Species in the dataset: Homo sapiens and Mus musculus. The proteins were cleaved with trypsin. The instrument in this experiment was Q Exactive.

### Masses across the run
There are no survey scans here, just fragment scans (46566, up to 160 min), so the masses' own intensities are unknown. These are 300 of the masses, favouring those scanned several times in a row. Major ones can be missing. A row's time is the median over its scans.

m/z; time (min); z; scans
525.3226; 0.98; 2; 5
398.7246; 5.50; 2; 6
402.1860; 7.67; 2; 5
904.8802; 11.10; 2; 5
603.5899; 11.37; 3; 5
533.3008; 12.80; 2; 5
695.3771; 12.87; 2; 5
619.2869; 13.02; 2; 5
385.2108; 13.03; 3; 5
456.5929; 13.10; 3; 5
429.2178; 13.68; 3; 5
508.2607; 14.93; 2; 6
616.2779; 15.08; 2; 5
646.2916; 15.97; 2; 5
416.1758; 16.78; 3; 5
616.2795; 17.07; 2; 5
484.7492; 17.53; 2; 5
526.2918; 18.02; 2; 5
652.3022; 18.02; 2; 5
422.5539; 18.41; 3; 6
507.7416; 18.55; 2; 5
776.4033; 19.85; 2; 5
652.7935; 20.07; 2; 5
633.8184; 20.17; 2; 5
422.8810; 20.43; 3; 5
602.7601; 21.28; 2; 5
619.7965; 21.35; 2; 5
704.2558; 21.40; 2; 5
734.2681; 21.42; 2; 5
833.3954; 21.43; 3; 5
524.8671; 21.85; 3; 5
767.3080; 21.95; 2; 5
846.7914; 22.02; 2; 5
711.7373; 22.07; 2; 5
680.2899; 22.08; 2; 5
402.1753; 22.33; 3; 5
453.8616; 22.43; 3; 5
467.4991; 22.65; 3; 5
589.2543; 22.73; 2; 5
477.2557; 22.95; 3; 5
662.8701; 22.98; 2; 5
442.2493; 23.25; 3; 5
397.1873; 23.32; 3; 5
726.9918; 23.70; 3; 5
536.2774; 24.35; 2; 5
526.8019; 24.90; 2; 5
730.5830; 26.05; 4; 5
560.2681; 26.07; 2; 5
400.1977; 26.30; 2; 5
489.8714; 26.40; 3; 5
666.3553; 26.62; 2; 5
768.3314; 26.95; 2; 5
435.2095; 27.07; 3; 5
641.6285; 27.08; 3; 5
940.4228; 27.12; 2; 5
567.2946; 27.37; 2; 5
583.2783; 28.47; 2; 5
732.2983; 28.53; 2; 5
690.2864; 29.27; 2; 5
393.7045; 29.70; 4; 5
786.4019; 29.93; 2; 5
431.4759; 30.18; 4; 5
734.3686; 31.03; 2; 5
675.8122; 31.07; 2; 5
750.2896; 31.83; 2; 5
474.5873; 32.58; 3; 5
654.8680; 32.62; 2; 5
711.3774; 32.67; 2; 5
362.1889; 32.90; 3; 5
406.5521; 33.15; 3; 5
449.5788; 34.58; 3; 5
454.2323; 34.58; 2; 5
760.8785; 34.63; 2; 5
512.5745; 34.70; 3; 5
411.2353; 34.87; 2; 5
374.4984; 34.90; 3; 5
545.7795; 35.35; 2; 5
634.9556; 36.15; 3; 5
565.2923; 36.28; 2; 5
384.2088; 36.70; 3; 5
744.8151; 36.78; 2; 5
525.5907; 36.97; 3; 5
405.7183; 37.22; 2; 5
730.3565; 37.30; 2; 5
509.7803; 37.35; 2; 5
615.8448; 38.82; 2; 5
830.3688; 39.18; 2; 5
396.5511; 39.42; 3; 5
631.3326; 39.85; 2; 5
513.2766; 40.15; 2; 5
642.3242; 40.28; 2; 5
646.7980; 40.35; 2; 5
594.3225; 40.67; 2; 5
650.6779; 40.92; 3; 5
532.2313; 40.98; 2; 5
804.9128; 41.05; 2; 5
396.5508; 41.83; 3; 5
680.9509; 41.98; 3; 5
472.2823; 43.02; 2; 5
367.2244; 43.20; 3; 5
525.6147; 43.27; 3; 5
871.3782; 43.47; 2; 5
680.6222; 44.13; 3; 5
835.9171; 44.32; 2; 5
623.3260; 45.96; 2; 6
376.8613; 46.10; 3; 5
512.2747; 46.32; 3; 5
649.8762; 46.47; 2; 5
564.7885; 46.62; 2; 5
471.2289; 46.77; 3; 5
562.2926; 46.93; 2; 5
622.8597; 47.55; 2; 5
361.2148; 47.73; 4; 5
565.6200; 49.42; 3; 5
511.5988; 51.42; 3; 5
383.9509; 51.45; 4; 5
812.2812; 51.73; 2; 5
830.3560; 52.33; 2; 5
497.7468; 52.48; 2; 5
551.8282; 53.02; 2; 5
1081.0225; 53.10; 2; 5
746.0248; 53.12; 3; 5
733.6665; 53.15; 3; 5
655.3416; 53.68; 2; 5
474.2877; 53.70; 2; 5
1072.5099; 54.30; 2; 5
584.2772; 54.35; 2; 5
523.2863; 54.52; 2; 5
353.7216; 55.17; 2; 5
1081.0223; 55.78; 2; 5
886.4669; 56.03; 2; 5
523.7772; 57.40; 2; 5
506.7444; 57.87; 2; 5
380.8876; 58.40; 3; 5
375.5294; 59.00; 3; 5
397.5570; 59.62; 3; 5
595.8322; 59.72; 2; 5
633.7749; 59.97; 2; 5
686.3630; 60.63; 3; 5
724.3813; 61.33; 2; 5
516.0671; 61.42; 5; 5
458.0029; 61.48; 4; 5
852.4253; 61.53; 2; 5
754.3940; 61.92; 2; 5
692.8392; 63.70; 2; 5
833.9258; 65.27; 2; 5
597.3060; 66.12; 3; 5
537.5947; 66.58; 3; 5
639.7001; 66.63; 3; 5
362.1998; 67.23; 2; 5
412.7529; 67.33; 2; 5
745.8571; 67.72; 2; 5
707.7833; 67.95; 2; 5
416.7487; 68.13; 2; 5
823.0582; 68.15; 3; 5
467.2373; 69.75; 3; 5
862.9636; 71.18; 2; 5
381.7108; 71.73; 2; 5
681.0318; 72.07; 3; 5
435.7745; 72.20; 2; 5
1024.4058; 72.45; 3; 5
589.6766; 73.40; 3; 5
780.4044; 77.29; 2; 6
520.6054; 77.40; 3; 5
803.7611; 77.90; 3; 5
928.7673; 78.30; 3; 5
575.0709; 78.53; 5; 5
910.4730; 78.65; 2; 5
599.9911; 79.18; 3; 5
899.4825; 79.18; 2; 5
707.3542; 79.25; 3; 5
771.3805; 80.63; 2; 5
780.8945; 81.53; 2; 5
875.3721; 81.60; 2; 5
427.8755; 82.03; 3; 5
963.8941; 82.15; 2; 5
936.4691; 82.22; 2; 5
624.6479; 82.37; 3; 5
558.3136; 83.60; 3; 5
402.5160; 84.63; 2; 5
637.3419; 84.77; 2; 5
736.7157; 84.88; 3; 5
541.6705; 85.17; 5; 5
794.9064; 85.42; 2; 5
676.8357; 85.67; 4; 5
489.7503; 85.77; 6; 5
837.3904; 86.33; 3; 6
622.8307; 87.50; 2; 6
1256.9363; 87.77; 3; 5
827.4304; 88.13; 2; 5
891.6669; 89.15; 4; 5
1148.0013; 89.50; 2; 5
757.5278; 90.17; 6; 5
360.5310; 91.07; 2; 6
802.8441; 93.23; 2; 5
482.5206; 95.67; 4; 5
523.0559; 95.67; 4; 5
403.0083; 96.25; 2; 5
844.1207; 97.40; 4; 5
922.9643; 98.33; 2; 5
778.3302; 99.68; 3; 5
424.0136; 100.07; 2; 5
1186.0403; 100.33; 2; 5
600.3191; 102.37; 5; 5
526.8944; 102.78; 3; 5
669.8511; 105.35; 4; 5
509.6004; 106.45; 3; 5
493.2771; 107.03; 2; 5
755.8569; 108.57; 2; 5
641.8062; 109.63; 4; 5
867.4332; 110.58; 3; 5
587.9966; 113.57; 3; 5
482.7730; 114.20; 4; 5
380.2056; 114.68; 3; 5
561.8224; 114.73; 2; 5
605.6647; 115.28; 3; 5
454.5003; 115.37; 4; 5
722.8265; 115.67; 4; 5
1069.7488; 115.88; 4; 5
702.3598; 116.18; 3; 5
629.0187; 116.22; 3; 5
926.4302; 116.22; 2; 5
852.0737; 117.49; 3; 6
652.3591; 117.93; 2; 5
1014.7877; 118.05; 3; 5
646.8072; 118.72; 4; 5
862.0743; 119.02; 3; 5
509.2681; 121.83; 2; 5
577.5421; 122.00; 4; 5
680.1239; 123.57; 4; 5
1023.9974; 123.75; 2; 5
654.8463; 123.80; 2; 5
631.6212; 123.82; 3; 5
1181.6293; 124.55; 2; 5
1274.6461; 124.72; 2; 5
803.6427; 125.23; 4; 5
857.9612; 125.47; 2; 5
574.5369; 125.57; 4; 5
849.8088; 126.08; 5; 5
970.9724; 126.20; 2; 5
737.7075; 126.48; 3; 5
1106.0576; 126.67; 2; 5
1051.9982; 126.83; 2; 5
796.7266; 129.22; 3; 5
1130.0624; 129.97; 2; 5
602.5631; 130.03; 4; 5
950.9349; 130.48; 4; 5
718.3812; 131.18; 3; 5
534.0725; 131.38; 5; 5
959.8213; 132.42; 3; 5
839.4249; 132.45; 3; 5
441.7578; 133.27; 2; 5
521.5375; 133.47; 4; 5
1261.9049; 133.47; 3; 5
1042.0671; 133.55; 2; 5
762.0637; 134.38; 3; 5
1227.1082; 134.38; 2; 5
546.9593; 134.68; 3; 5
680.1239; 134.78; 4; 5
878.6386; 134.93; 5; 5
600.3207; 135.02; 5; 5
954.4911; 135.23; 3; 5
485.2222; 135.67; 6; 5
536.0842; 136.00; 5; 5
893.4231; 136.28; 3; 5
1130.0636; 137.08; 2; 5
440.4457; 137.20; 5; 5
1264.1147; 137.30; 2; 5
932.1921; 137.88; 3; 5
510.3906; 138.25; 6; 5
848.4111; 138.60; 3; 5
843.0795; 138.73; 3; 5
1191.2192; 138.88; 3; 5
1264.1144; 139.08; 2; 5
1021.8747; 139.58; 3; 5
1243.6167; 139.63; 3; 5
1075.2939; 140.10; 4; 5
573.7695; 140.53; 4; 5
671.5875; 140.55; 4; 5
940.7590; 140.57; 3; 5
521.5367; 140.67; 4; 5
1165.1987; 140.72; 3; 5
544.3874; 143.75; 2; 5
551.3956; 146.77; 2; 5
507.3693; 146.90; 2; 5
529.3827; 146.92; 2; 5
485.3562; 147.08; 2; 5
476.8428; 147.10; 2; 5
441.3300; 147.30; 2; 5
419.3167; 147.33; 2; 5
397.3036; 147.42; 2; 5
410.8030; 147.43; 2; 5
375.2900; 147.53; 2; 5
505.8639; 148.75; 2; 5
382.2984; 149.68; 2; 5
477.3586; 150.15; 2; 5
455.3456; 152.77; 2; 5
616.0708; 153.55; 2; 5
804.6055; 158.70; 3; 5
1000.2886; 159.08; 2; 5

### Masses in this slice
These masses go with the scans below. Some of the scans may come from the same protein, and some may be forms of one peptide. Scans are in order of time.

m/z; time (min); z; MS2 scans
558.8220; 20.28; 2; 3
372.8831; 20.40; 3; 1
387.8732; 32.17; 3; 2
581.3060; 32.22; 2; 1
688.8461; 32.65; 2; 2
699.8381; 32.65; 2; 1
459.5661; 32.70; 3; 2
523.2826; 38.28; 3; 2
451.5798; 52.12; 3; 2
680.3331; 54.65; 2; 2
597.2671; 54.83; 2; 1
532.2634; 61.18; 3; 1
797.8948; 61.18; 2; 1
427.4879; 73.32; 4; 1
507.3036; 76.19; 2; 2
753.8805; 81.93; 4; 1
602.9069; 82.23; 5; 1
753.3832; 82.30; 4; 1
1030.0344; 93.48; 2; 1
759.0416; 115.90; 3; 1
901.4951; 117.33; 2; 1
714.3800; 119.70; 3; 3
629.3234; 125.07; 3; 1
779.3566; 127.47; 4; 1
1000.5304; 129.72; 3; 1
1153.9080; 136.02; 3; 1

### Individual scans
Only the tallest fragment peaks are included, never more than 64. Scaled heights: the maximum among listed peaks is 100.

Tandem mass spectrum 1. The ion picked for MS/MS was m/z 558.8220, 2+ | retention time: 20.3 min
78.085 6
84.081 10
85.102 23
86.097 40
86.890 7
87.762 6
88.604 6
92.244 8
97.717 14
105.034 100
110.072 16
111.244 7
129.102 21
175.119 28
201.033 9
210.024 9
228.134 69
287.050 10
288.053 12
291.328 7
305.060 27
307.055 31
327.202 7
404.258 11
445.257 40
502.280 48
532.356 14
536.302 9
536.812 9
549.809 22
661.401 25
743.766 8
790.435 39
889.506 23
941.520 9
Marked peaks: 84.081 = imm(K-NH3), 86.097 = imm(L/I), 175.119 = y1, 228.134 = b2, 327.202 = b3, 404.258 = y3, 445.257 = y7++, 502.280 = y8++, 532.356 = y4, 549.809 = p-H2O++, 661.401 = y5, 790.435 = y6, 889.506 = y7
Proposed sequence: LNVEEKKTR (prob. 99%)
Source protein: Ras GTPase-activating protein-binding protein 1 (G3BP1, Q13283, Homo sapiens) (or a close relative)

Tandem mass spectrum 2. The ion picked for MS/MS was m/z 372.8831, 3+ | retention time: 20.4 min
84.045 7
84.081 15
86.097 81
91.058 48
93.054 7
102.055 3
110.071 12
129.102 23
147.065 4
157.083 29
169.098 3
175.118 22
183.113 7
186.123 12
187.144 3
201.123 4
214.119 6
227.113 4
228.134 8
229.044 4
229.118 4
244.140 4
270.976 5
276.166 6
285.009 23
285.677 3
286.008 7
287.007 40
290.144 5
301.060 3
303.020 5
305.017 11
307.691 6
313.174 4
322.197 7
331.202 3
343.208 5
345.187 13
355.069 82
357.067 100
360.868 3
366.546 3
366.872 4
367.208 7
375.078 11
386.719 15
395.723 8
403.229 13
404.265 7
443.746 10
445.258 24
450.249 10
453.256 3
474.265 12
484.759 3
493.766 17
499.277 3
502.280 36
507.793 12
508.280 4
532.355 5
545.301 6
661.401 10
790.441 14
Same neutral mass as scan 1, in a different charge state and at about the same time. Recurring here: scan 1's b2, y1, y3, y4, y5, y6, y7++ and y8++.
Marked peaks: 84.045 = imm(E-H2O), 84.081 = imm(K-NH3), 86.097 = imm(L/I), 102.055 = imm(E), 175.118 = y1, 228.134 = b2, 276.166 = y2, 322.197 = y5-H2O++, 331.202 = y5++, 367.208 = p-NH3+++, 386.719 = y6-H2O++, 395.723 = y6++, 404.265 = y3, 445.258 = y7++, 493.766 = y8-NH3++, 502.280 = y8++, 532.355 = y4, 661.401 = y5, 790.441 = y6
Proposed sequence: LNVEEKKTR (prob. 99%)
Source protein: Ras GTPase-activating protein-binding protein 1 (G3BP1, Q13283, Homo sapiens) (or a close relative)

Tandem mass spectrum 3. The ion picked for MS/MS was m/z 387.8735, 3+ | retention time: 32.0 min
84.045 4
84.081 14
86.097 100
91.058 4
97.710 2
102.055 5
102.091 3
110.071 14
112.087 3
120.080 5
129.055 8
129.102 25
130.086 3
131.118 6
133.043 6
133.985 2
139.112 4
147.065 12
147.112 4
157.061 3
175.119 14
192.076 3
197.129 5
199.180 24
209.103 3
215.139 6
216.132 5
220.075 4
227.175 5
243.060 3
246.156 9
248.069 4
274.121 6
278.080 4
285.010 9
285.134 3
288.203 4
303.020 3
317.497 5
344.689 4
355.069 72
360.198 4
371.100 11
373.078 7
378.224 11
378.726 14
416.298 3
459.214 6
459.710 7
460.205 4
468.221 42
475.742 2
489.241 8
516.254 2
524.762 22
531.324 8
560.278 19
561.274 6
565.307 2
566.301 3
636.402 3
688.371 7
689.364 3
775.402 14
Marked peaks: 84.045 = imm(E-H2O), 84.081 = imm(K-NH3), 86.097 = imm(L/I), 102.055 = imm(E), 112.087 = imm(R-NH3), 133.043 = imm(C(cam)), 175.119 = y1, 199.180 = a2, 216.132 = int(SK), 220.075 = int(C(+57.02)S-CO), 227.175 = b2, 246.156 = y2, 248.069 = int(C(+57.02)S), 274.121 = int(LC(+57.02)), 344.689 = y6++, 360.198 = y3, 459.214 = y8-H2O++, 459.710 = y8-NH3++, 468.221 = y8++, 489.241 = y4, 516.254 = y9-NH3++, 524.762 = y9++, 560.278 = y5, 688.371 = y6, 775.402 = y7
Proposed sequence: ILC(+57.02)SKAENAR (prob. 99%)
Source protein: Keratin, type I cuticular Ha8 (KRT38, O76015, Homo sapiens) (or a close relative), a common contaminant

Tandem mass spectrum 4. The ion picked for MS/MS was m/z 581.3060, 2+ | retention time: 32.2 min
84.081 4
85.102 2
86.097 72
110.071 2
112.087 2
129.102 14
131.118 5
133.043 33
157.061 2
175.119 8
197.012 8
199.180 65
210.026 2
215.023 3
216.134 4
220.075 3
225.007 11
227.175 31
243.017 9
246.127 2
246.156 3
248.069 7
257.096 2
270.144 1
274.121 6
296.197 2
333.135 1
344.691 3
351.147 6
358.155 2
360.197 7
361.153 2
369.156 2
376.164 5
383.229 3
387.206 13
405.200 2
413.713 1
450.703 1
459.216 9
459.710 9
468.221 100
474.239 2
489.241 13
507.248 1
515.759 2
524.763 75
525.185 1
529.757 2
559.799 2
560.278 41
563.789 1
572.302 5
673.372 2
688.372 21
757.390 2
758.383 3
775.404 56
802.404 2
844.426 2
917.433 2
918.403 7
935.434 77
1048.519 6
Same neutral mass as scan 3, in a different charge state and at about the same time. Shared peaks include that scan's y3, y4, y5, y6, y6++, y7, y8++ and y9++.
Marked peaks: 84.081 = imm(K-NH3), 86.097 = imm(L/I), 112.087 = imm(R-NH3), 133.043 = imm(C(cam)), 175.119 = y1, 199.180 = a2, 216.134 = int(SK), 220.075 = int(C(+57.02)S-CO), 227.175 = b2, 246.127 = int(LC(+57.02)-CO), 246.156 = y2, 248.069 = int(C(+57.02)S), 274.121 = int(LC(+57.02)), 344.691 = y6++, 358.155 = int(C(+57.02)SK-H2O), 360.197 = y3, 361.153 = int(LC(+57.02)S), 376.164 = int(C(+57.02)SK), 387.206 = b3, 459.216 = y8-H2O++, 459.710 = y8-NH3++, 468.221 = y8++, 474.239 = b4, 489.241 = y4, 515.759 = y9-H2O++, 524.763 = y9++, 560.278 = y5, 572.302 = p-H2O++, 673.372 = b6, 688.372 = y6, 757.390 = y7-H2O, 758.383 = y7-NH3, 775.404 = y7, 802.404 = b7, 917.433 = y8-H2O, 918.403 = y8-NH3, 935.434 = y8, 1048.519 = y9
Proposed sequence: ILC(+57.02)SKAENAR (prob. 99%)
Source protein: Keratin, type I cuticular Ha8 (KRT38, O76015, Homo sapiens) (or a close relative), a common contaminant

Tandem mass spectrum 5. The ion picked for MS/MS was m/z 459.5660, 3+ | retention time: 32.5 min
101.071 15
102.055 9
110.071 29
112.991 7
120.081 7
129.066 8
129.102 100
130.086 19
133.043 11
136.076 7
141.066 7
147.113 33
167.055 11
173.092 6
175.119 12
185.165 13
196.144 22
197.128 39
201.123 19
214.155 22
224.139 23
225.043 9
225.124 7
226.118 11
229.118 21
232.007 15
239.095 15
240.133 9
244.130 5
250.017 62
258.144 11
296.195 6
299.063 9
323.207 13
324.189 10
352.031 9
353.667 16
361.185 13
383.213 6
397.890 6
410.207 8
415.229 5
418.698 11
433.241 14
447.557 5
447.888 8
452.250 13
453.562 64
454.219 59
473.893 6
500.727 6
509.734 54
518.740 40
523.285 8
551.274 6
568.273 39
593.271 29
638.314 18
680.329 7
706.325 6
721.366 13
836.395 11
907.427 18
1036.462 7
Marked peaks: 101.071 = a1, 102.055 = imm(E), 129.102 = y1-H2O, 130.086 = y1-NH3, 133.043 = imm(C(cam)), 147.113 = y1, 201.123 = int(VE-CO), 214.155 = a2, 224.139 = b2-H2O, 225.124 = b2-NH3, 229.118 = int(VE), 244.130 = int(DK), 258.144 = y2-NH3, 323.207 = b3-H2O, 324.189 = b3-NH3, 361.185 = y6++, 415.229 = y4-H2O, 418.698 = y7++, 433.241 = y4, 452.250 = b4-H2O, 453.562 = p-H2O+++, 454.219 = y8++, 509.734 = y9-H2O++, 518.740 = y9++, 523.285 = b5-H2O, 568.273 = y10++, 593.271 = y5, 638.314 = b6-H2O, 721.366 = y6, 836.395 = y7, 907.427 = y8, 1036.462 = y9
Proposed sequence: QLVEADKC(+57.02)GTQK (prob. 99%)
Source protein: Keratin, type I cuticular Ha8 (KRT38, O76015, Homo sapiens) (or a close relative), a common contaminant

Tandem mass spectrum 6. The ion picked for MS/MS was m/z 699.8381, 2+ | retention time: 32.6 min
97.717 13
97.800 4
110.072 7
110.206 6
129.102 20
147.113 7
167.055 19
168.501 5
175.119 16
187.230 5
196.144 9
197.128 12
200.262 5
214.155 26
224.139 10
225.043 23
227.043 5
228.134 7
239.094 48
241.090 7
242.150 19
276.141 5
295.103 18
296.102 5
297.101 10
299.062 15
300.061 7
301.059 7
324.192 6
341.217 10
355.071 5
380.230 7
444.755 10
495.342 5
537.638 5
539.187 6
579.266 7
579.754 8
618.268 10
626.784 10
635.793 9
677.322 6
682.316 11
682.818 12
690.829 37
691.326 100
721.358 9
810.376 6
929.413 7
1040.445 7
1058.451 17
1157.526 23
Marked peaks: 129.102 = y1-H2O, 147.113 = y1, 214.155 = a2, 224.139 = b2-H2O, 242.150 = b2, 324.192 = b3-NH3, 341.217 = b3, 579.266 = y10++, 618.268 = b11-NH3++, 626.784 = b11++, 690.829 = p-H2O++, 691.326 = p-NH3++, 929.413 = y8, 1040.445 = y9-H2O, 1058.451 = y9, 1157.526 = y10
Proposed sequence: QLVEADKC(+57.02)GTQK and a sodium ion in place of a proton (+21.982 Da), position not fixed by the fragments (prob. 40%)
Source protein: Keratin, type I cuticular Ha8 (KRT38, O76015, Homo sapiens) (or a close relative), a common contaminant, if the peptide is right

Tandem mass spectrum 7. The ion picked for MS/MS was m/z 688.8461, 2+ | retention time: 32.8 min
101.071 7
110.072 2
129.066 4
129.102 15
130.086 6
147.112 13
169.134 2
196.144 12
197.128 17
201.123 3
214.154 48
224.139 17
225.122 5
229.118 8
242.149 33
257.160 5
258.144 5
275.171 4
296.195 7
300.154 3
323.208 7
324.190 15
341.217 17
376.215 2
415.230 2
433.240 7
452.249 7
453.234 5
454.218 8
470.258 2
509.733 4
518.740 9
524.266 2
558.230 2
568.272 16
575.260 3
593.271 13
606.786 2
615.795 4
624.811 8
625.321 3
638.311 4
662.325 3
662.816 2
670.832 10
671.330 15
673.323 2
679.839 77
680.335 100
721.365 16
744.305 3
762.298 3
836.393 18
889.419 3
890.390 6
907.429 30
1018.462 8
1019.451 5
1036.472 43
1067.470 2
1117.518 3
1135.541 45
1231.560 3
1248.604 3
Same neutral mass as scan 5, in a different charge state and at about the same time. Shared peaks include that scan's y5, y6, y7, y8, y8++, y9, y9++ and y10++.
Marked peaks: 101.071 = a1, 129.102 = y1-H2O, 130.086 = y1-NH3, 147.112 = y1, 201.123 = int(VE-CO), 214.154 = a2, 224.139 = b2-H2O, 225.122 = b2-NH3, 229.118 = int(VE), 242.149 = b2, 257.160 = y2-H2O, 258.144 = y2-NH3, 275.171 = y2, 300.154 = int(VEA), 323.208 = b3-H2O, 324.190 = b3-NH3, 341.217 = b3, 376.215 = y3, 415.230 = y4-H2O, 433.240 = y4, 452.249 = b4-H2O, 453.234 = b4-NH3, 454.218 = y8++, 470.258 = b4, 509.733 = y9-H2O++, 518.740 = y9++, 524.266 = b5-NH3, 568.272 = y10++, 575.260 = y5-H2O, 593.271 = y5, 606.786 = b11-H2O++, 615.795 = b11++, 624.811 = y11++, 638.311 = b6-H2O, 679.839 = p-H2O++, 680.335 = p-NH3++, 721.365 = y6, 836.393 = y7, 889.419 = y8-H2O, 907.429 = y8, 1018.462 = y9-H2O, 1019.451 = y9-NH3, 1036.472 = y9, 1117.518 = y10-H2O, 1135.541 = y10
Proposed sequence: QLVEADKC(+57.02)GTQK (prob. 99%)
Source protein: Keratin, type I cuticular Ha8 (KRT38, O76015, Homo sapiens) (or a close relative), a common contaminant

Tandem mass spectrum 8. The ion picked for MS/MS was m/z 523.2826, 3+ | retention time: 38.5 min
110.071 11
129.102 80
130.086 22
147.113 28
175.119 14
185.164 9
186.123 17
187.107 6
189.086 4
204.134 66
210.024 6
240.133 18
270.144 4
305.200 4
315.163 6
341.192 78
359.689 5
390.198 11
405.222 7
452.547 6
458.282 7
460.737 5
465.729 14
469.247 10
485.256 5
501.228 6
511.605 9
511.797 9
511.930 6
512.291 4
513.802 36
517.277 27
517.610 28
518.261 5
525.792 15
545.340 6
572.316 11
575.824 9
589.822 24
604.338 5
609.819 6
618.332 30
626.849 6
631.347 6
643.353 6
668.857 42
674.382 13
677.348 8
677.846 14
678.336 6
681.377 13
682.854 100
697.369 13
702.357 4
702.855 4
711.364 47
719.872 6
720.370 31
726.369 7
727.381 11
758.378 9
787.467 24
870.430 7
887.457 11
Marked peaks: 129.102 = a2, 130.086 = y1-NH3, 147.113 = y1, 186.123 = y2-H2O, 187.107 = y2-NH3, 204.134 = y2, 315.163 = y3-H2O, 341.192 = b6++, 390.198 = y4, 405.222 = b7++, 460.737 = b8-NH3++, 469.247 = b8++, 501.228 = y5-NH3, 517.277 = p-H2O+++, 517.610 = p-NH3+++, 518.261 = y5, 525.792 = b9++, 589.822 = b10++, 609.819 = b11-NH3++, 618.332 = b11++, 681.377 = b6, 682.854 = b12++, 697.369 = y12-H2O++, 702.357 = b13-H2O++, 702.855 = b13-NH3++, 711.364 = b13++, 726.369 = y13-NH3++, 870.430 = y8-NH3, 887.457 = y8
Proposed sequence: VGRRPDQQLQGEGK (prob. 99%)
Source protein: SERPINE1 mRNA-binding protein 1 (SERBP1, Q8NC51, Homo sapiens)

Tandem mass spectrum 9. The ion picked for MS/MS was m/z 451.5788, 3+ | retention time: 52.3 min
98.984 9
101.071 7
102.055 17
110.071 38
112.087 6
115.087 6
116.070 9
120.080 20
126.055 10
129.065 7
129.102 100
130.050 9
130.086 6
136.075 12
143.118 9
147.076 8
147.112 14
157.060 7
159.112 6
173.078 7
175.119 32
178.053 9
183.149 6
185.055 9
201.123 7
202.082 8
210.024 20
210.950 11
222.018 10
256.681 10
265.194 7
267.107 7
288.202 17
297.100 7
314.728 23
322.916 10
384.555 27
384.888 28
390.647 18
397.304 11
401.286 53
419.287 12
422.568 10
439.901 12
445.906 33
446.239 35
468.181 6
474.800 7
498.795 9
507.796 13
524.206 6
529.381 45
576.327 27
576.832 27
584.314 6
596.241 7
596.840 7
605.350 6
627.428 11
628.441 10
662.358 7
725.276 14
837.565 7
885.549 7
Marked peaks: 101.071 = imm(Q), 102.055 = imm(E), 110.071 = imm(H), 112.087 = imm(R-NH3), 175.119 = y1, 185.055 = b2-NH3, 202.082 = b2, 256.681 = y4-NH3++, 265.194 = y4++, 288.202 = y2, 314.728 = y5++, 384.555 = y9+++, 384.888 = y9+++ M+1, 401.286 = y3, 422.568 = y10+++, 445.906 = p-NH3+++, 446.239 = p-NH3+++ M+1, 468.181 = b4, 498.795 = y8-H2O++, 507.796 = y8++, 524.206 = int(HEQE), 529.381 = y4, 576.327 = y9++, 576.832 = y9++ M+1, 596.241 = b5, 628.441 = y5, 725.276 = b6, 885.549 = y7
Proposed sequence: SNHEQEVKILR (prob. 90%)
Source protein: Keratin, type I cuticular Ha8 (KRT38, O76015, Homo sapiens) (or a close relative), a common contaminant

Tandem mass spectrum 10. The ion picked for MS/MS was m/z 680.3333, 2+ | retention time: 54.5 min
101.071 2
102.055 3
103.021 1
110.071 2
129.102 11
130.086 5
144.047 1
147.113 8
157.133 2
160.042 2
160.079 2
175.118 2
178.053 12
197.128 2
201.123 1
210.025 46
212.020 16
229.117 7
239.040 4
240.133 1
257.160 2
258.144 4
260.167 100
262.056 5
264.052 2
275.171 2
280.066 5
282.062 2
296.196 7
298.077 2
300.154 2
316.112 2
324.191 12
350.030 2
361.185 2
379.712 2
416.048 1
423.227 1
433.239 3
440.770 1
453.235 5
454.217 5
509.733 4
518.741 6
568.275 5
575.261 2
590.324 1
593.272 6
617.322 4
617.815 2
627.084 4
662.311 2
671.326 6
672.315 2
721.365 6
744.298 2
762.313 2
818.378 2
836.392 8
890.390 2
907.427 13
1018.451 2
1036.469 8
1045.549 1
Against scan 5, the neutral mass is about 17.02 Da lighter. Recurring here: scan 5's y6, y6++, y7, y8, y8++, y9, y9++ and y10++.
Marked peaks: 101.071 = imm(Q), 102.055 = imm(E), 129.102 = y1-H2O, 130.086 = y1-NH3, 147.113 = y1, 197.128 = a2, 257.160 = y2-H2O, 258.144 = y2-NH3, 275.171 = y2, 296.196 = a3, 300.154 = int(VEA), 316.112 = int(EAD), 324.191 = b3, 361.185 = y6++, 433.239 = y4, 453.235 = b4, 454.217 = y8++, 509.733 = y9-H2O++, 518.741 = y9++, 568.275 = y10++, 575.261 = y5-H2O, 593.272 = y5, 671.326 = p-H2O++, 721.365 = y6, 818.378 = y7-H2O, 836.392 = y7, 907.427 = y8, 1018.451 = y9-H2O, 1036.469 = y9
Proposed sequence: (-17.03)-QLVEADKC(+57.02)GTQK (prob. 99%)
Source protein: Keratin, type I cuticular Ha8 (KRT38, O76015, Homo sapiens) (or a close relative), a common contaminant

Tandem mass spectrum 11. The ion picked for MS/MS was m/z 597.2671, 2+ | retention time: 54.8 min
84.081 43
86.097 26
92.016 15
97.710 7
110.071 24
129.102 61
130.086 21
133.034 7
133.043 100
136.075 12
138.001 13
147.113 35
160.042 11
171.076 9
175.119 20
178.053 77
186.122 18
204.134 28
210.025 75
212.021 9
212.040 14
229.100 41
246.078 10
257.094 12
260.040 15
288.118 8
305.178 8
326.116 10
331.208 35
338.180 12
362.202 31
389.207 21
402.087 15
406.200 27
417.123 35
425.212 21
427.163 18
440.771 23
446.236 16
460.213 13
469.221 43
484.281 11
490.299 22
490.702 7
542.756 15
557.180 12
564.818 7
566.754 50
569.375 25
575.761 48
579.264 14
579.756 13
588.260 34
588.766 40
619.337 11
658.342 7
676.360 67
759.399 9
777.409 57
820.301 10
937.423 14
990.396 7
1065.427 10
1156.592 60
Marked peaks: 84.081 = imm(K-NH3), 86.097 = imm(L/I), 129.102 = y1-H2O, 130.086 = y1-NH3, 133.043 = imm(C(cam)), 147.113 = y1, 186.122 = y2-H2O, 204.134 = y2, 229.100 = a2, 257.094 = b2, 288.118 = int(TGE), 305.178 = y3, 362.202 = y4, 389.207 = y8++, 417.123 = b3, 460.213 = y9-H2O++, 469.221 = y9++, 490.299 = y5, 557.180 = b5-H2O, 588.260 = p-H2O++, 588.766 = p-H2O++ M+1, 619.337 = y6, 658.342 = y7-H2O, 676.360 = y7, 759.399 = y8-H2O, 777.409 = y8, 990.396 = b9
Proposed sequence: C(+39.99)LC(+57.02)TGEKGTGK (prob. 75%)
Source protein: Peptidyl-prolyl cis-trans isomerase G (PPIG, Q13427, Homo sapiens), if the peptide is right

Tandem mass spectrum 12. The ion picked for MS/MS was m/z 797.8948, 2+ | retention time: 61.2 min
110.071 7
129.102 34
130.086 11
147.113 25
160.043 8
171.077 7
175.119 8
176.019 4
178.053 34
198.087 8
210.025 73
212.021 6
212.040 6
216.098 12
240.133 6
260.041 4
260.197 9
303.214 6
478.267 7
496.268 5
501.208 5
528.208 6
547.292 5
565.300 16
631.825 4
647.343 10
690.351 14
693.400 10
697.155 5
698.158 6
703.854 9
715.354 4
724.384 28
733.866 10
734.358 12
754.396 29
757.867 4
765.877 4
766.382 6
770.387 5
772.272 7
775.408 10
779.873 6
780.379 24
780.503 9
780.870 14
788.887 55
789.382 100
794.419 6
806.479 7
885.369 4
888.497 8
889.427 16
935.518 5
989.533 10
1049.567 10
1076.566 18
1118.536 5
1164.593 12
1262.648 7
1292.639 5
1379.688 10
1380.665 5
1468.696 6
Marked peaks: 129.102 = y1-H2O, 130.086 = y1-NH3, 147.113 = y1, 198.087 = b2-H2O, 216.098 = b2, 260.197 = y2, 478.267 = y4, 528.208 = b5-H2O, 547.292 = y5-H2O, 565.300 = y5, 690.351 = y12++, 693.400 = y6, 733.866 = y13++, 772.272 = b7-NH3, 788.887 = p-H2O++, 789.382 = p-NH3++, 806.479 = y7, 885.369 = b8-NH3, 935.518 = y8, 1049.567 = y9, 1164.593 = y10, 1292.639 = y11, 1379.688 = y12
Proposed sequence: QSSQDNELKSSMLK (prob. 99%)
Source protein: Peptidyl-prolyl cis-trans isomerase G (PPIG, Q13427, Homo sapiens)

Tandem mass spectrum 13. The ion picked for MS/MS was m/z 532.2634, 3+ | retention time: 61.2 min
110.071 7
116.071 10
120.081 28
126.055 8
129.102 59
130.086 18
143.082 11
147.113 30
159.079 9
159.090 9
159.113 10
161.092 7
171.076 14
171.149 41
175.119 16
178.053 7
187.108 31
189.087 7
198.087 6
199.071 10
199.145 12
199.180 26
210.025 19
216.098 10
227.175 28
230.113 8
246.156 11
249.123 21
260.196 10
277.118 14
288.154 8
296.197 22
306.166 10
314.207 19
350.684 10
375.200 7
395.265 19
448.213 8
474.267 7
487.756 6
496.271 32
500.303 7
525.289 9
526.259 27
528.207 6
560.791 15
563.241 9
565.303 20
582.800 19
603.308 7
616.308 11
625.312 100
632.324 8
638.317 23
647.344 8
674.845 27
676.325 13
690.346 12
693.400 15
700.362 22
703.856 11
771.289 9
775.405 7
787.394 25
Same neutral mass as scan 12, in a different charge state and at about the same time. The peaks in common include scan 12's b2, y1, y2, y5, y6 and y12++.
Marked peaks: 129.102 = y1-H2O, 130.086 = y1-NH3, 147.113 = y1, 198.087 = b2-H2O, 199.071 = b2-NH3, 216.098 = b2, 260.196 = y2, 525.289 = y9++, 526.259 = p-H2O+++, 528.207 = b5-H2O, 565.303 = y5, 582.800 = y10++, 638.317 = y11-NH3++, 690.346 = y12++, 693.400 = y6, 771.289 = b7-H2O
Proposed sequence: QSSQDNELKSSMLK (prob. 99%)
Source protein: Peptidyl-prolyl cis-trans isomerase G (PPIG, Q13427, Homo sapiens)

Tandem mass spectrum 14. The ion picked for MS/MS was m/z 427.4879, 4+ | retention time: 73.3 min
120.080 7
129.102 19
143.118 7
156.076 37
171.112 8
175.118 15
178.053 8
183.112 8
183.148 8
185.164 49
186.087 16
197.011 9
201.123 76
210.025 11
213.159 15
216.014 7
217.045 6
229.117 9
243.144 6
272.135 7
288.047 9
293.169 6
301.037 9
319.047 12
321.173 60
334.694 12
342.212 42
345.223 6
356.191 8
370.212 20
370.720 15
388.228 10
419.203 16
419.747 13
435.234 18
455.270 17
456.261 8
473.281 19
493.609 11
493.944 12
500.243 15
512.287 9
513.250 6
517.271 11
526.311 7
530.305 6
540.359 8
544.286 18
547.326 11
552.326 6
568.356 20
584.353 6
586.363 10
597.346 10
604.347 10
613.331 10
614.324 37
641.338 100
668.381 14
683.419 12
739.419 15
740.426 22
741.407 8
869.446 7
Marked peaks: none made
Proposed sequence: unassigned

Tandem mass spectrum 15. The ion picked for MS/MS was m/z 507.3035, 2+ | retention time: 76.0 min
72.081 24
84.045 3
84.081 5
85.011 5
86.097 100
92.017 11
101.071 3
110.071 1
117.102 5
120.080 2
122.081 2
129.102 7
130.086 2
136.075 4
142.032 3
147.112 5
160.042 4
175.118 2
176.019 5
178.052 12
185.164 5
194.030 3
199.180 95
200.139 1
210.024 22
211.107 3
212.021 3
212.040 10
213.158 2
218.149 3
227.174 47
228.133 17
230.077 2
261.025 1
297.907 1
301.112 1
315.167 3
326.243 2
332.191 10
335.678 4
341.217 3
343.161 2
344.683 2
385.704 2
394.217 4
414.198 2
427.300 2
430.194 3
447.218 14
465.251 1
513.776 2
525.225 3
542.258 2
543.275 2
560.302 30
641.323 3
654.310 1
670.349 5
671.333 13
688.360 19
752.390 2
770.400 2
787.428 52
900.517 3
Marked peaks: 72.081 = imm(V), 84.045 = imm(Q-NH3), 84.081 = imm(K-NH3), 86.097 = imm(L/I), 101.071 = imm(Q), 129.102 = y1-H2O, 130.086 = y1-NH3, 147.112 = y1, 185.164 = int(IV-CO), 199.180 = a2, 200.139 = y2-H2O, 213.158 = int(IV), 218.149 = y2, 227.174 = b2, 228.133 = int(VQ), 230.077 = int(DN), 301.112 = int(DNA), 315.167 = y3-NH3, 326.243 = b3, 332.191 = y3, 335.678 = y6-H2O++, 341.217 = int(IVQ), 343.161 = int(IDN), 344.683 = y6++, 385.704 = y7-NH3++, 394.217 = y7++, 414.198 = int(IDNA), 430.194 = y4-NH3, 447.218 = y4, 543.275 = y5-NH3, 560.302 = y5, 670.349 = y6-H2O, 671.333 = y6-NH3, 688.360 = y6, 770.400 = y7-NH3, 787.428 = y7, 900.517 = y8
Proposed sequence: LIVQIDNAK (prob. 99%)
Source protein: Keratin, type I cuticular Ha8 (KRT38, O76015, Homo sapiens) (or a close relative), a common contaminant

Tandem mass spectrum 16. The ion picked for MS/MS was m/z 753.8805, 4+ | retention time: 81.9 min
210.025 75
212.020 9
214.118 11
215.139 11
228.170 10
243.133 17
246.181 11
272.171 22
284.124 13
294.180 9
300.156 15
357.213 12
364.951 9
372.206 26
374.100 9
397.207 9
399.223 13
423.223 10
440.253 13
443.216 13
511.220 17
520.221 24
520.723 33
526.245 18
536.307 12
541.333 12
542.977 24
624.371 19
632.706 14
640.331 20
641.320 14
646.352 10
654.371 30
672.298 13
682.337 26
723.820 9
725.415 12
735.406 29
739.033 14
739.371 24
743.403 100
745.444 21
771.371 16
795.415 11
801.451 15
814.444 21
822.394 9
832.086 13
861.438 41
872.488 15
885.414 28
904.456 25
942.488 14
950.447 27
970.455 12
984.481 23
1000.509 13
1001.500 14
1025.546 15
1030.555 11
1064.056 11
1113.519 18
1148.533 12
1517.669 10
Marked peaks: 228.170 = y2-H2O, 246.181 = y2, 300.156 = b3, 357.213 = y3-H2O, 641.320 = y11-NH3++, 861.438 = y22+++, 904.456 = y23+++, 970.455 = y8
Proposed sequence: ADLEAQQESLKEEQLSLKSNHEQEVK at M+2 (prob. 50%) or ADLEAQQESLKEEQ(+0.98)LSLKSNHEQEVK at M+1 (prob. 5%)
Source protein: Keratin, type I cuticular Ha8 (KRT38, O76015, Homo sapiens) (or a close relative), a common contaminant, if the peptide is right

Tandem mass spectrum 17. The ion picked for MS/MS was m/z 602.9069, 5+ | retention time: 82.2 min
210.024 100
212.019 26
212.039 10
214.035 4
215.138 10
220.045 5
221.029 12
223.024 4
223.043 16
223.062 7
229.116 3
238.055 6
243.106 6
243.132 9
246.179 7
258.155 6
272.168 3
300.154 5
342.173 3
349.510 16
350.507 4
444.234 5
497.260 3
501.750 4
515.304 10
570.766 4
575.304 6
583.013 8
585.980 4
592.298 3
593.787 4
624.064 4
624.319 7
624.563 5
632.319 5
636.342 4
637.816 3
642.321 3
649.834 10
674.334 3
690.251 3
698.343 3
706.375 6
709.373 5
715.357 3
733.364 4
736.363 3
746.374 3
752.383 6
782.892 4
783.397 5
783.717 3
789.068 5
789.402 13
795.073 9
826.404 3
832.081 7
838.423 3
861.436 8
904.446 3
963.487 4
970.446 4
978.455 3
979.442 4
Marked peaks: 246.179 = y2, 300.154 = b3, 632.319 = y5, 649.834 = y11++, 706.375 = y12++, 709.373 = y18+++, 752.383 = y19+++, 795.073 = y20+++, 826.404 = y14-NH3++, 861.436 = y22+++, 904.446 = y23+++, 963.487 = y16++, 970.446 = y8
Proposed sequence: ADLEAQQESLKEEQLSLKSNHEQEVK (prob. 90%)
Source protein: Keratin, type I cuticular Ha8 (KRT38, O76015, Homo sapiens) (or a close relative), a common contaminant

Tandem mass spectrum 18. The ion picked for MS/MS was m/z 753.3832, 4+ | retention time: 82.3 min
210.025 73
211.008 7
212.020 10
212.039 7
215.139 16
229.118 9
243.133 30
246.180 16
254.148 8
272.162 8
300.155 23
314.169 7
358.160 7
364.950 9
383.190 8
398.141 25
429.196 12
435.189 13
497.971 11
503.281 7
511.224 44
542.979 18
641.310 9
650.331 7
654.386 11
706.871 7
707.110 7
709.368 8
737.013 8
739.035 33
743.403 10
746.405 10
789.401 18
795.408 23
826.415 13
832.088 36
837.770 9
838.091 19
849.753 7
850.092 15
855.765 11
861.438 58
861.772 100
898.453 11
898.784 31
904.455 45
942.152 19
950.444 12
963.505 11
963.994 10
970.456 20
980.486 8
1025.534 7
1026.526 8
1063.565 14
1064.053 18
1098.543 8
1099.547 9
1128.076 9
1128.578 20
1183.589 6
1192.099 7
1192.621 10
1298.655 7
The same neutral mass as scan 17, at another charge and at about the same time. Recurring here: scan 17's b3, y2, y8, y16++, y18+++, y22+++ and y23+++.
Marked peaks: 246.180 = y2, 272.162 = a3, 300.155 = b3, 314.169 = int(LEA), 358.160 = int(DLE), 429.196 = b4, 503.281 = y4, 709.368 = y18+++, 826.415 = y14-NH3++, 837.770 = y21+++, 861.438 = y22+++, 861.772 = y22+++ M+1, 904.455 = y23+++, 942.152 = y24+++, 963.505 = y16++, 970.456 = y8, 980.486 = y25+++, 1063.565 = y18++, 1098.543 = y9, 1099.547 = y9 M+1, 1128.076 = y19++, 1128.578 = y19++ M+1, 1183.589 = y20-NH3++, 1192.099 = y20++, 1298.655 = y11
Proposed sequence: ADLEAQQESLKEEQLSLKSNHEQEVK (prob. 99%)
Source protein: Keratin, type I cuticular Ha8 (KRT38, O76015, Homo sapiens) (or a close relative), a common contaminant

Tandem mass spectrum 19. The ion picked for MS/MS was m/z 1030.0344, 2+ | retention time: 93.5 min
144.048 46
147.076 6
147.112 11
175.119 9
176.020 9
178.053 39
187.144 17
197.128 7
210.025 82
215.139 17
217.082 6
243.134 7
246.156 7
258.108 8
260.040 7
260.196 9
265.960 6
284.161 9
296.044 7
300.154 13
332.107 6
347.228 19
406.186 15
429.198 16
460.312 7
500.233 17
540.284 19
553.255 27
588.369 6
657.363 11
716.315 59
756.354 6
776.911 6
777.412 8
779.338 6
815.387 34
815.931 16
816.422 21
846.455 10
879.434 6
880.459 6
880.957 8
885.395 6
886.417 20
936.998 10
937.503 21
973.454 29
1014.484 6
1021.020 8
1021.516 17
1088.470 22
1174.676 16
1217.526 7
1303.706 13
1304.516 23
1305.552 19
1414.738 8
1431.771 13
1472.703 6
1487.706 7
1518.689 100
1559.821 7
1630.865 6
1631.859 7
Marked peaks: 147.112 = y1, 260.196 = y2, 300.154 = b3, 347.228 = y3, 429.198 = b4, 460.312 = y4, 500.233 = b5, 588.369 = y5, 756.354 = b7, 815.931 = y14++, 846.455 = y7, 880.459 = y15++, 880.957 = y15++ M+1, 885.395 = b8, 936.998 = y16++, 937.503 = y16++ M+1, 1021.020 = p-H2O++, 1021.516 = p-NH3++, 1174.676 = y10, 1303.706 = y11, 1414.738 = y12-NH3, 1431.771 = y12, 1559.821 = y13, 1630.865 = y14, 1631.859 = y14 M+1
Proposed sequence: ADLEAQQESLKEEQLSLK (prob. 99%)
Source protein: Keratin, type I cuticular Ha8 (KRT38, O76015, Homo sapiens) (or a close relative), a common contaminant

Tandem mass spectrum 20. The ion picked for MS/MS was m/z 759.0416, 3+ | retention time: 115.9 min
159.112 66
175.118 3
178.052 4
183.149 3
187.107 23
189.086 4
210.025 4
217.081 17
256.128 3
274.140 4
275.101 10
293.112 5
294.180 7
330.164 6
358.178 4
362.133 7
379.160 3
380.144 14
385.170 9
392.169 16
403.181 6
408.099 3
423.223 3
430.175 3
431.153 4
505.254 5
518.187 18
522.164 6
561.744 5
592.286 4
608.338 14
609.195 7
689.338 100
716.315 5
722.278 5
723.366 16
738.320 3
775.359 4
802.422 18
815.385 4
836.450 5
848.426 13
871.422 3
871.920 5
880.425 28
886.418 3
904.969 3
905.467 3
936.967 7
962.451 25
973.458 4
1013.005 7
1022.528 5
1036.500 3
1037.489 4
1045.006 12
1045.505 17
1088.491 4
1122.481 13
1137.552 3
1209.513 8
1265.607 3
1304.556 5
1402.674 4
Marked peaks: none made
Proposed sequence: none found

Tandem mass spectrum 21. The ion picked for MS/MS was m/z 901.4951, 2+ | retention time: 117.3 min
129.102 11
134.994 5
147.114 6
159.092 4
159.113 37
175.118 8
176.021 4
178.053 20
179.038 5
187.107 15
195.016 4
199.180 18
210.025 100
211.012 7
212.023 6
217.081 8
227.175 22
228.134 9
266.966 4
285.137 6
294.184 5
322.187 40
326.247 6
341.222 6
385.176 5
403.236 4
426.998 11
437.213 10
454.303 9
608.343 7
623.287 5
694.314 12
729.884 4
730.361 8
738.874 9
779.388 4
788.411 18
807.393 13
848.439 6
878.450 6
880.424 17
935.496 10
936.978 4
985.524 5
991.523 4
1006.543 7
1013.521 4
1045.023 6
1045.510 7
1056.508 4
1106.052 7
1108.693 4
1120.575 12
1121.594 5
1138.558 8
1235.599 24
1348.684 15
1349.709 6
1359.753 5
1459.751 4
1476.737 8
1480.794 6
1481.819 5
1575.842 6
Relative to scan 15, this peptide measures about 788.38 Da heavier. Shared peaks include that scan's b2 and b3. Shifted by that mass: scan 15's y1 to 935.496 (y8 here), y2 to 1006.543 (y9 here), y3 to 1120.575 (y10 here), y4 to 1235.599 (y11 here), y5 to 1348.684 (y12 here).
Marked peaks: 175.118 = y1, 199.180 = a2, 227.175 = b2, 228.134 = int(VQ), 322.187 = y2, 326.247 = b3, 437.213 = y3, 454.303 = b4, 623.287 = y5, 694.314 = y6, 730.361 = y13-NH3++, 738.874 = y13++, 788.411 = y14++, 807.393 = y7, 935.496 = y8, 1006.543 = y9, 1120.575 = y10, 1235.599 = y11, 1348.684 = y12, 1476.737 = y13, 1480.794 = b14
Proposed sequence: LIVQIDNAKLAADDFR (prob. 99%)
Source protein: Keratin, type I cuticular Ha8 (KRT38, O76015, Homo sapiens) (or a close relative), a common contaminant

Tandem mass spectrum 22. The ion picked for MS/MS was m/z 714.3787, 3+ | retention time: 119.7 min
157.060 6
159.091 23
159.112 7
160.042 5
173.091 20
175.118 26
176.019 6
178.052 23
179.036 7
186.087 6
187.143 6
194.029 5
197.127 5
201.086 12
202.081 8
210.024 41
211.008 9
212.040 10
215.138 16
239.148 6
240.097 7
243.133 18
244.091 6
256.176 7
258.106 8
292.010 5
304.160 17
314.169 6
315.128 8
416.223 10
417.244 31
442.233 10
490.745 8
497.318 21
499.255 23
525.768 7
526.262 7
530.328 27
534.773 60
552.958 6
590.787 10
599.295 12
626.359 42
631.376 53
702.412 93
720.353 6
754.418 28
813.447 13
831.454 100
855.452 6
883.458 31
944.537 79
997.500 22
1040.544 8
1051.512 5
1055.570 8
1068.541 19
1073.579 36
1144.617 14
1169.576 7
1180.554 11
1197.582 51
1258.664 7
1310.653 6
Marked peaks: 173.091 = int(AT), 175.118 = y1, 186.087 = int(NA), 187.143 = int(TL-CO), 197.127 = int(TL-H2O), 201.086 = int(AE), 215.138 = int(TL), 239.148 = b2-NH3, 240.097 = int(EQ-H2O), 243.133 = int(LE), 244.091 = int(EN), 256.176 = b2, 258.106 = int(EQ), 304.160 = y2, 314.169 = int(AEL), 315.128 = int(ENA), 417.244 = y3, 442.233 = b7++, 490.745 = b8-NH3++, 497.318 = b4, 499.255 = b8++, 525.768 = b9-H2O++, 526.262 = b9-NH3++, 530.328 = y4, 534.773 = b9++, 590.787 = b10-NH3++, 599.295 = b10++, 626.359 = b5, 631.376 = y5, 702.412 = y6, 720.353 = b12++, 754.418 = b6, 813.447 = y7-H2O, 831.454 = y7, 883.458 = b7, 944.537 = y8, 997.500 = b8, 1040.544 = a9, 1051.512 = b9-NH3, 1055.570 = y9-H2O, 1068.541 = b9, 1073.579 = y9, 1144.617 = y10, 1180.554 = b10-NH3, 1197.582 = b10, 1258.664 = y11
Proposed sequence: VRQLEQENAELEATLLER (prob. 99%)
Source protein: Keratin, type I cuticular Ha8 (KRT38, O76015, Homo sapiens) (or a close relative), a common contaminant

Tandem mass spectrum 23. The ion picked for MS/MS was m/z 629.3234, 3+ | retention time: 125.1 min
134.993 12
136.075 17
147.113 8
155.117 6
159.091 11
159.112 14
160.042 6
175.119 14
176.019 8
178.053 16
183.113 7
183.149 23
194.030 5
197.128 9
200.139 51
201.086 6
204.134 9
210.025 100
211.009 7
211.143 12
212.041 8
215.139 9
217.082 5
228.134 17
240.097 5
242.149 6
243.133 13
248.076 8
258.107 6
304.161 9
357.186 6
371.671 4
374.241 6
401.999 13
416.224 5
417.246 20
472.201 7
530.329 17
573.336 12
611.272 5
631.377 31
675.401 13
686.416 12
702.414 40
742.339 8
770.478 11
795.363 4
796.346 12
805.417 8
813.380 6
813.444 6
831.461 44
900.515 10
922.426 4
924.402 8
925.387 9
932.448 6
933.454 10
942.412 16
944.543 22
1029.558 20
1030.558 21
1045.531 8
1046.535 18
Relative to scan 22, this peptide measures about 255.17 Da lighter. Recurring here: scan 22's y1, y2, y3, y4, y5, y6, y7 and y8. Moved by the same mass: that scan's b4 to 242.149 (b2 here), b8 to 742.339 (b6 here), b9 to 813.380 (b7 here), b10 to 942.412 (b8 here).
Marked peaks: 175.119 = y1, 242.149 = b2, 304.161 = y2, 417.246 = y3, 530.329 = y4, 611.272 = b5-NH3, 631.377 = y5, 702.414 = y6, 742.339 = b6, 795.363 = b7-H2O, 796.346 = b7-NH3, 813.380 = b7, 813.444 = y7-H2O, 831.461 = y7, 924.402 = b8-H2O, 925.387 = b8-NH3, 942.412 = b8, 944.543 = y8
Proposed sequence: QLEQENAELEATLLER (prob. 99%)
Source protein: Keratin, type I cuticular Ha8 (KRT38, O76015, Homo sapiens) (or a close relative), a common contaminant
Likely also present: NIEDVIAQGIGK, 2+, precursor 628.85. Ions: 147.113 = y1, 204.134 = y2, 228.134 = b2, 374.241 = y4, 472.201 = b4, 573.336 = y6, 686.416 = y7, 900.515 = y9, 1029.558 = y10

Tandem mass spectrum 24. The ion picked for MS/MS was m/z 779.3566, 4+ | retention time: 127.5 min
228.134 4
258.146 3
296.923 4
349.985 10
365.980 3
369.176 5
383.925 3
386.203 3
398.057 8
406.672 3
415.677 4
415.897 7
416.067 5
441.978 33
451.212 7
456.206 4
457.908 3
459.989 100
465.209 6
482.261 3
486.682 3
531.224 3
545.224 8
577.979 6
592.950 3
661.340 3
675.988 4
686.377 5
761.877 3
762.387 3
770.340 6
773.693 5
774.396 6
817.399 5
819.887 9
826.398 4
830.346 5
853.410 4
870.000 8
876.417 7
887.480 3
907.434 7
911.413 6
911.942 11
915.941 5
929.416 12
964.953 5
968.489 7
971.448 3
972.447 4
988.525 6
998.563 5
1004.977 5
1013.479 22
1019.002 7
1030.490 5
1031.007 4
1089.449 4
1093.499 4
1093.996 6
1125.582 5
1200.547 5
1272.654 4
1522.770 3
Marked peaks: 258.146 = y2-NH3, 386.203 = y3-NH3, 406.672 = b7-H2O++, 415.677 = b7++, 456.206 = b8-H2O++, 465.209 = b8++, 545.224 = b9++, 675.988 = y16+++, 761.877 = y12++, 774.396 = y6, 817.399 = y13-NH3++, 830.346 = b7, 887.480 = y7, 907.434 = y14++, 911.413 = b8-H2O, 929.416 = b8, 964.953 = y15++, 988.525 = y8, 1004.977 = y16-NH3++, 1013.479 = y16++, 1089.449 = b9, 1093.499 = y17++, 1093.996 = y17++ M+1, 1125.582 = y9, 1272.654 = y10, 1522.770 = y12
Proposed sequence: SKC(+57.02)HESTVC(+57.02)PDYQSYFHTIEELQQK (prob. 90%)
Source protein: Keratin, type I cuticular Ha8 (KRT38, O76015, Homo sapiens) (or a close relative), a common contaminant

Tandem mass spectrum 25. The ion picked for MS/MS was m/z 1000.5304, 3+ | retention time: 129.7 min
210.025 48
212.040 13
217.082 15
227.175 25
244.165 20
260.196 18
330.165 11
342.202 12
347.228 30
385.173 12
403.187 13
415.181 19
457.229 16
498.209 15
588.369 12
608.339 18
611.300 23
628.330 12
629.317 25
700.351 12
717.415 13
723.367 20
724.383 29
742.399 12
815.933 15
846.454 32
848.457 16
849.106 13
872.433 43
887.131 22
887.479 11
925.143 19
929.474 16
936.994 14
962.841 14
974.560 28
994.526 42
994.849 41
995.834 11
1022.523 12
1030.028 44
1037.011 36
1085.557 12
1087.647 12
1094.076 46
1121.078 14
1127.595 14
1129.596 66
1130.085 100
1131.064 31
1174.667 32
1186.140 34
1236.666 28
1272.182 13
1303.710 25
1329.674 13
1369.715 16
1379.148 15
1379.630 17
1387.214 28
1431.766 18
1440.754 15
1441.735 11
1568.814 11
Relative to scan 19, this peptide measures about 940.52 Da heavier. The peaks in common include that scan's y3, y5, y7, y10, y11, y12, y14++ and y16++. Shifted by that mass: that scan's b4 to 1369.715 (b13 here), b5 to 1440.754 (b14 here), y1 to 1087.647 (y9 here).
Marked peaks: 217.082 = int(ES), 227.175 = b2, 260.196 = y2, 330.165 = int(ESL), 342.202 = b3, 347.228 = y3, 415.181 = int(LDDA), 457.229 = b4, 588.369 = y5, 611.300 = b6-H2O, 629.317 = b6, 717.415 = y6, 724.383 = b7-H2O, 742.399 = b7, 815.933 = y14++, 846.454 = y7, 925.143 = y25+++, 936.994 = y16++, 962.841 = y26+++, 974.560 = y8, 994.526 = y17++, 994.849 = p-NH3+++, 1030.028 = y18++, 1085.557 = y19-NH3++, 1087.647 = y9, 1094.076 = y19++, 1121.078 = y20-NH3++, 1127.595 = b11, 1129.596 = y20++, 1174.667 = y10, 1186.140 = y21++, 1236.666 = y22++, 1272.182 = y23++, 1303.710 = y11, 1369.715 = b13, 1387.214 = y25++, 1431.766 = y12, 1440.754 = b14, 1568.814 = b15
Proposed sequence: LLDDATLAKADLEAQQESLKEEQLSLK (prob. 99%)
Source protein: Keratin, type I cuticular Ha8 (KRT38, O76015, Homo sapiens) (or a close relative), a common contaminant

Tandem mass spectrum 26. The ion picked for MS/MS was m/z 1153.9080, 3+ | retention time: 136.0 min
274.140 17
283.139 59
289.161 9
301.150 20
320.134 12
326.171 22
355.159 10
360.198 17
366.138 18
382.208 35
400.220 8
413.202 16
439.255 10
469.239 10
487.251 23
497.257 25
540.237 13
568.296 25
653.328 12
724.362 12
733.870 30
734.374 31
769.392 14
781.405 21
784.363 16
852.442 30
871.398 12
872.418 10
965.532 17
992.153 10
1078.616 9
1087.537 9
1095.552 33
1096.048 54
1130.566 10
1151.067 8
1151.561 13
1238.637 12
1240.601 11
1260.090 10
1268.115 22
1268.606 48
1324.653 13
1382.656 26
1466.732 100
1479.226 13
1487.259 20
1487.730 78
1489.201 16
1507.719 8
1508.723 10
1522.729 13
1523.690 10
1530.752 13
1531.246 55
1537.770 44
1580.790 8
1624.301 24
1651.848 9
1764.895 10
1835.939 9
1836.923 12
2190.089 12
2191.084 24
Marked peaks: 274.140 = int(SVS), 283.139 = b3-H2O, 289.161 = y2, 301.150 = b3, 326.171 = int(PID), 355.159 = int(PGAE), 360.198 = y3, 382.208 = b4-H2O, 400.220 = b4, 413.202 = int(SPID), 439.255 = int(PIDI), 469.239 = b5-H2O, 487.251 = b5, 497.257 = y4, 540.237 = int(PGAEAN), 568.296 = y5, 733.870 = y13++, 734.374 = y13++ M+1, 769.392 = y14++, 781.405 = y7, 852.442 = y8, 965.532 = y9, 1078.616 = y10, 1095.552 = y21++, 1096.048 = y21++ M+1, 1151.067 = y22-NH3++, 1151.561 = y22-NH3++ M+1, 1238.637 = y11, 1268.115 = y24++, 1268.606 = y24++ M+1, 1324.653 = y25++, 1466.732 = y13, 1530.752 = y29++, 1537.770 = y14, 1764.895 = y16, 1835.939 = y17, 2190.089 = y21, 2191.084 = y21 M+1
Proposed sequence: NVSVSPIDIGC(+57.02)QPGAEANIAPMC(+57.02)LLANVAHANR (prob. 99%)
Source protein: Keratin, type I cuticular Ha8 (KRT38, O76015, Homo sapiens) (or a close relative), a common contaminant

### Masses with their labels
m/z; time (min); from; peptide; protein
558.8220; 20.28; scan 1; LNVEEKKTR; G3BP1 (or a close relative)
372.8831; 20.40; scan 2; LNVEEKKTR; G3BP1 (or a close relative)
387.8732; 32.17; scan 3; ILC(+57.02)SKAENAR; KRT38 of Homo sapiens (or a close relative), a contaminant
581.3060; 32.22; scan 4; ILC(+57.02)SKAENAR; KRT38 of Homo sapiens (or a close relative), a contaminant
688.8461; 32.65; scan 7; QLVEADKC(+57.02)GTQK; KRT38 of Homo sapiens (or a close relative), a contaminant
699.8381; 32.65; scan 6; QLVEADKC(+57.02)GTQK plus a sodium ion in place of a proton (+21.982 Da), site not determined (only a guess); KRT38 of Homo sapiens (or a close relative), a contaminant, if the peptide is right
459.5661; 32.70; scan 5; QLVEADKC(+57.02)GTQK; KRT38 of Homo sapiens (or a close relative), a contaminant
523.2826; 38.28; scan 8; VGRRPDQQLQGEGK; SERBP1
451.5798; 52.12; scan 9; SNHEQEVKILR; KRT38 of Homo sapiens (or a close relative), a contaminant
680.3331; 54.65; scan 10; (-17.03)-QLVEADKC(+57.02)GTQK; KRT38 of Homo sapiens (or a close relative), a contaminant
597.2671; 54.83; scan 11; C(+39.99)LC(+57.02)TGEKGTGK (uncertain); PPIG, if the peptide is right
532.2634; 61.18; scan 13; QSSQDNELKSSMLK; PPIG
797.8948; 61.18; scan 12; QSSQDNELKSSMLK; PPIG
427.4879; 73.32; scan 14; unlabelled; -
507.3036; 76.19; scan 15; LIVQIDNAK; KRT38 of Homo sapiens (or a close relative), a contaminant
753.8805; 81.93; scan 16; ADLEAQQESLKEEQLSLKSNHEQEVK at M+2 (only a guess); KRT38 of Homo sapiens (or a close relative), a contaminant, if the peptide is right
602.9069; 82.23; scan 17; ADLEAQQESLKEEQLSLKSNHEQEVK; KRT38 of Homo sapiens (or a close relative), a contaminant
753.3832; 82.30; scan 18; ADLEAQQESLKEEQLSLKSNHEQEVK; KRT38 of Homo sapiens (or a close relative), a contaminant
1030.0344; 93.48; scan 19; ADLEAQQESLKEEQLSLK; KRT38 of Homo sapiens (or a close relative), a contaminant
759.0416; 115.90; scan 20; unlabelled; -
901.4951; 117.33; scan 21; LIVQIDNAKLAADDFR; KRT38 of Homo sapiens (or a close relative), a contaminant
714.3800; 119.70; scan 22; VRQLEQENAELEATLLER; KRT38 of Homo sapiens (or a close relative), a contaminant
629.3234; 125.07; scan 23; QLEQENAELEATLLER; KRT38 of Homo sapiens (or a close relative), a contaminant
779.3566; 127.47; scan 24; SKC(+57.02)HESTVC(+57.02)PDYQSYFHTIEELQQK; KRT38 of Homo sapiens (or a close relative), a contaminant
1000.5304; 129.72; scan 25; LLDDATLAKADLEAQQESLKEEQLSLK; KRT38 of Homo sapiens (or a close relative), a contaminant
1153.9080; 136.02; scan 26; NVSVSPIDIGC(+57.02)QPGAEANIAPMC(+57.02)LLANVAHANR; KRT38 of Homo sapiens (or a close relative), a contaminant

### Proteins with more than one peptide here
- Scans 3, 4, 5, 7, 9, 10, 15, 17, 18, 19, 21, 22, 23, 24, 25 and 26: 12 peptides of Keratin, type I cuticular Ha8 (KRT38, O76015, Homo sapiens), a common contaminant. These scans cover residues 22-54, 122-190 and 201-250 of its 456 residues. 8 of the peptides could also come from a close relative. Scans 6 and 16 may belong here too.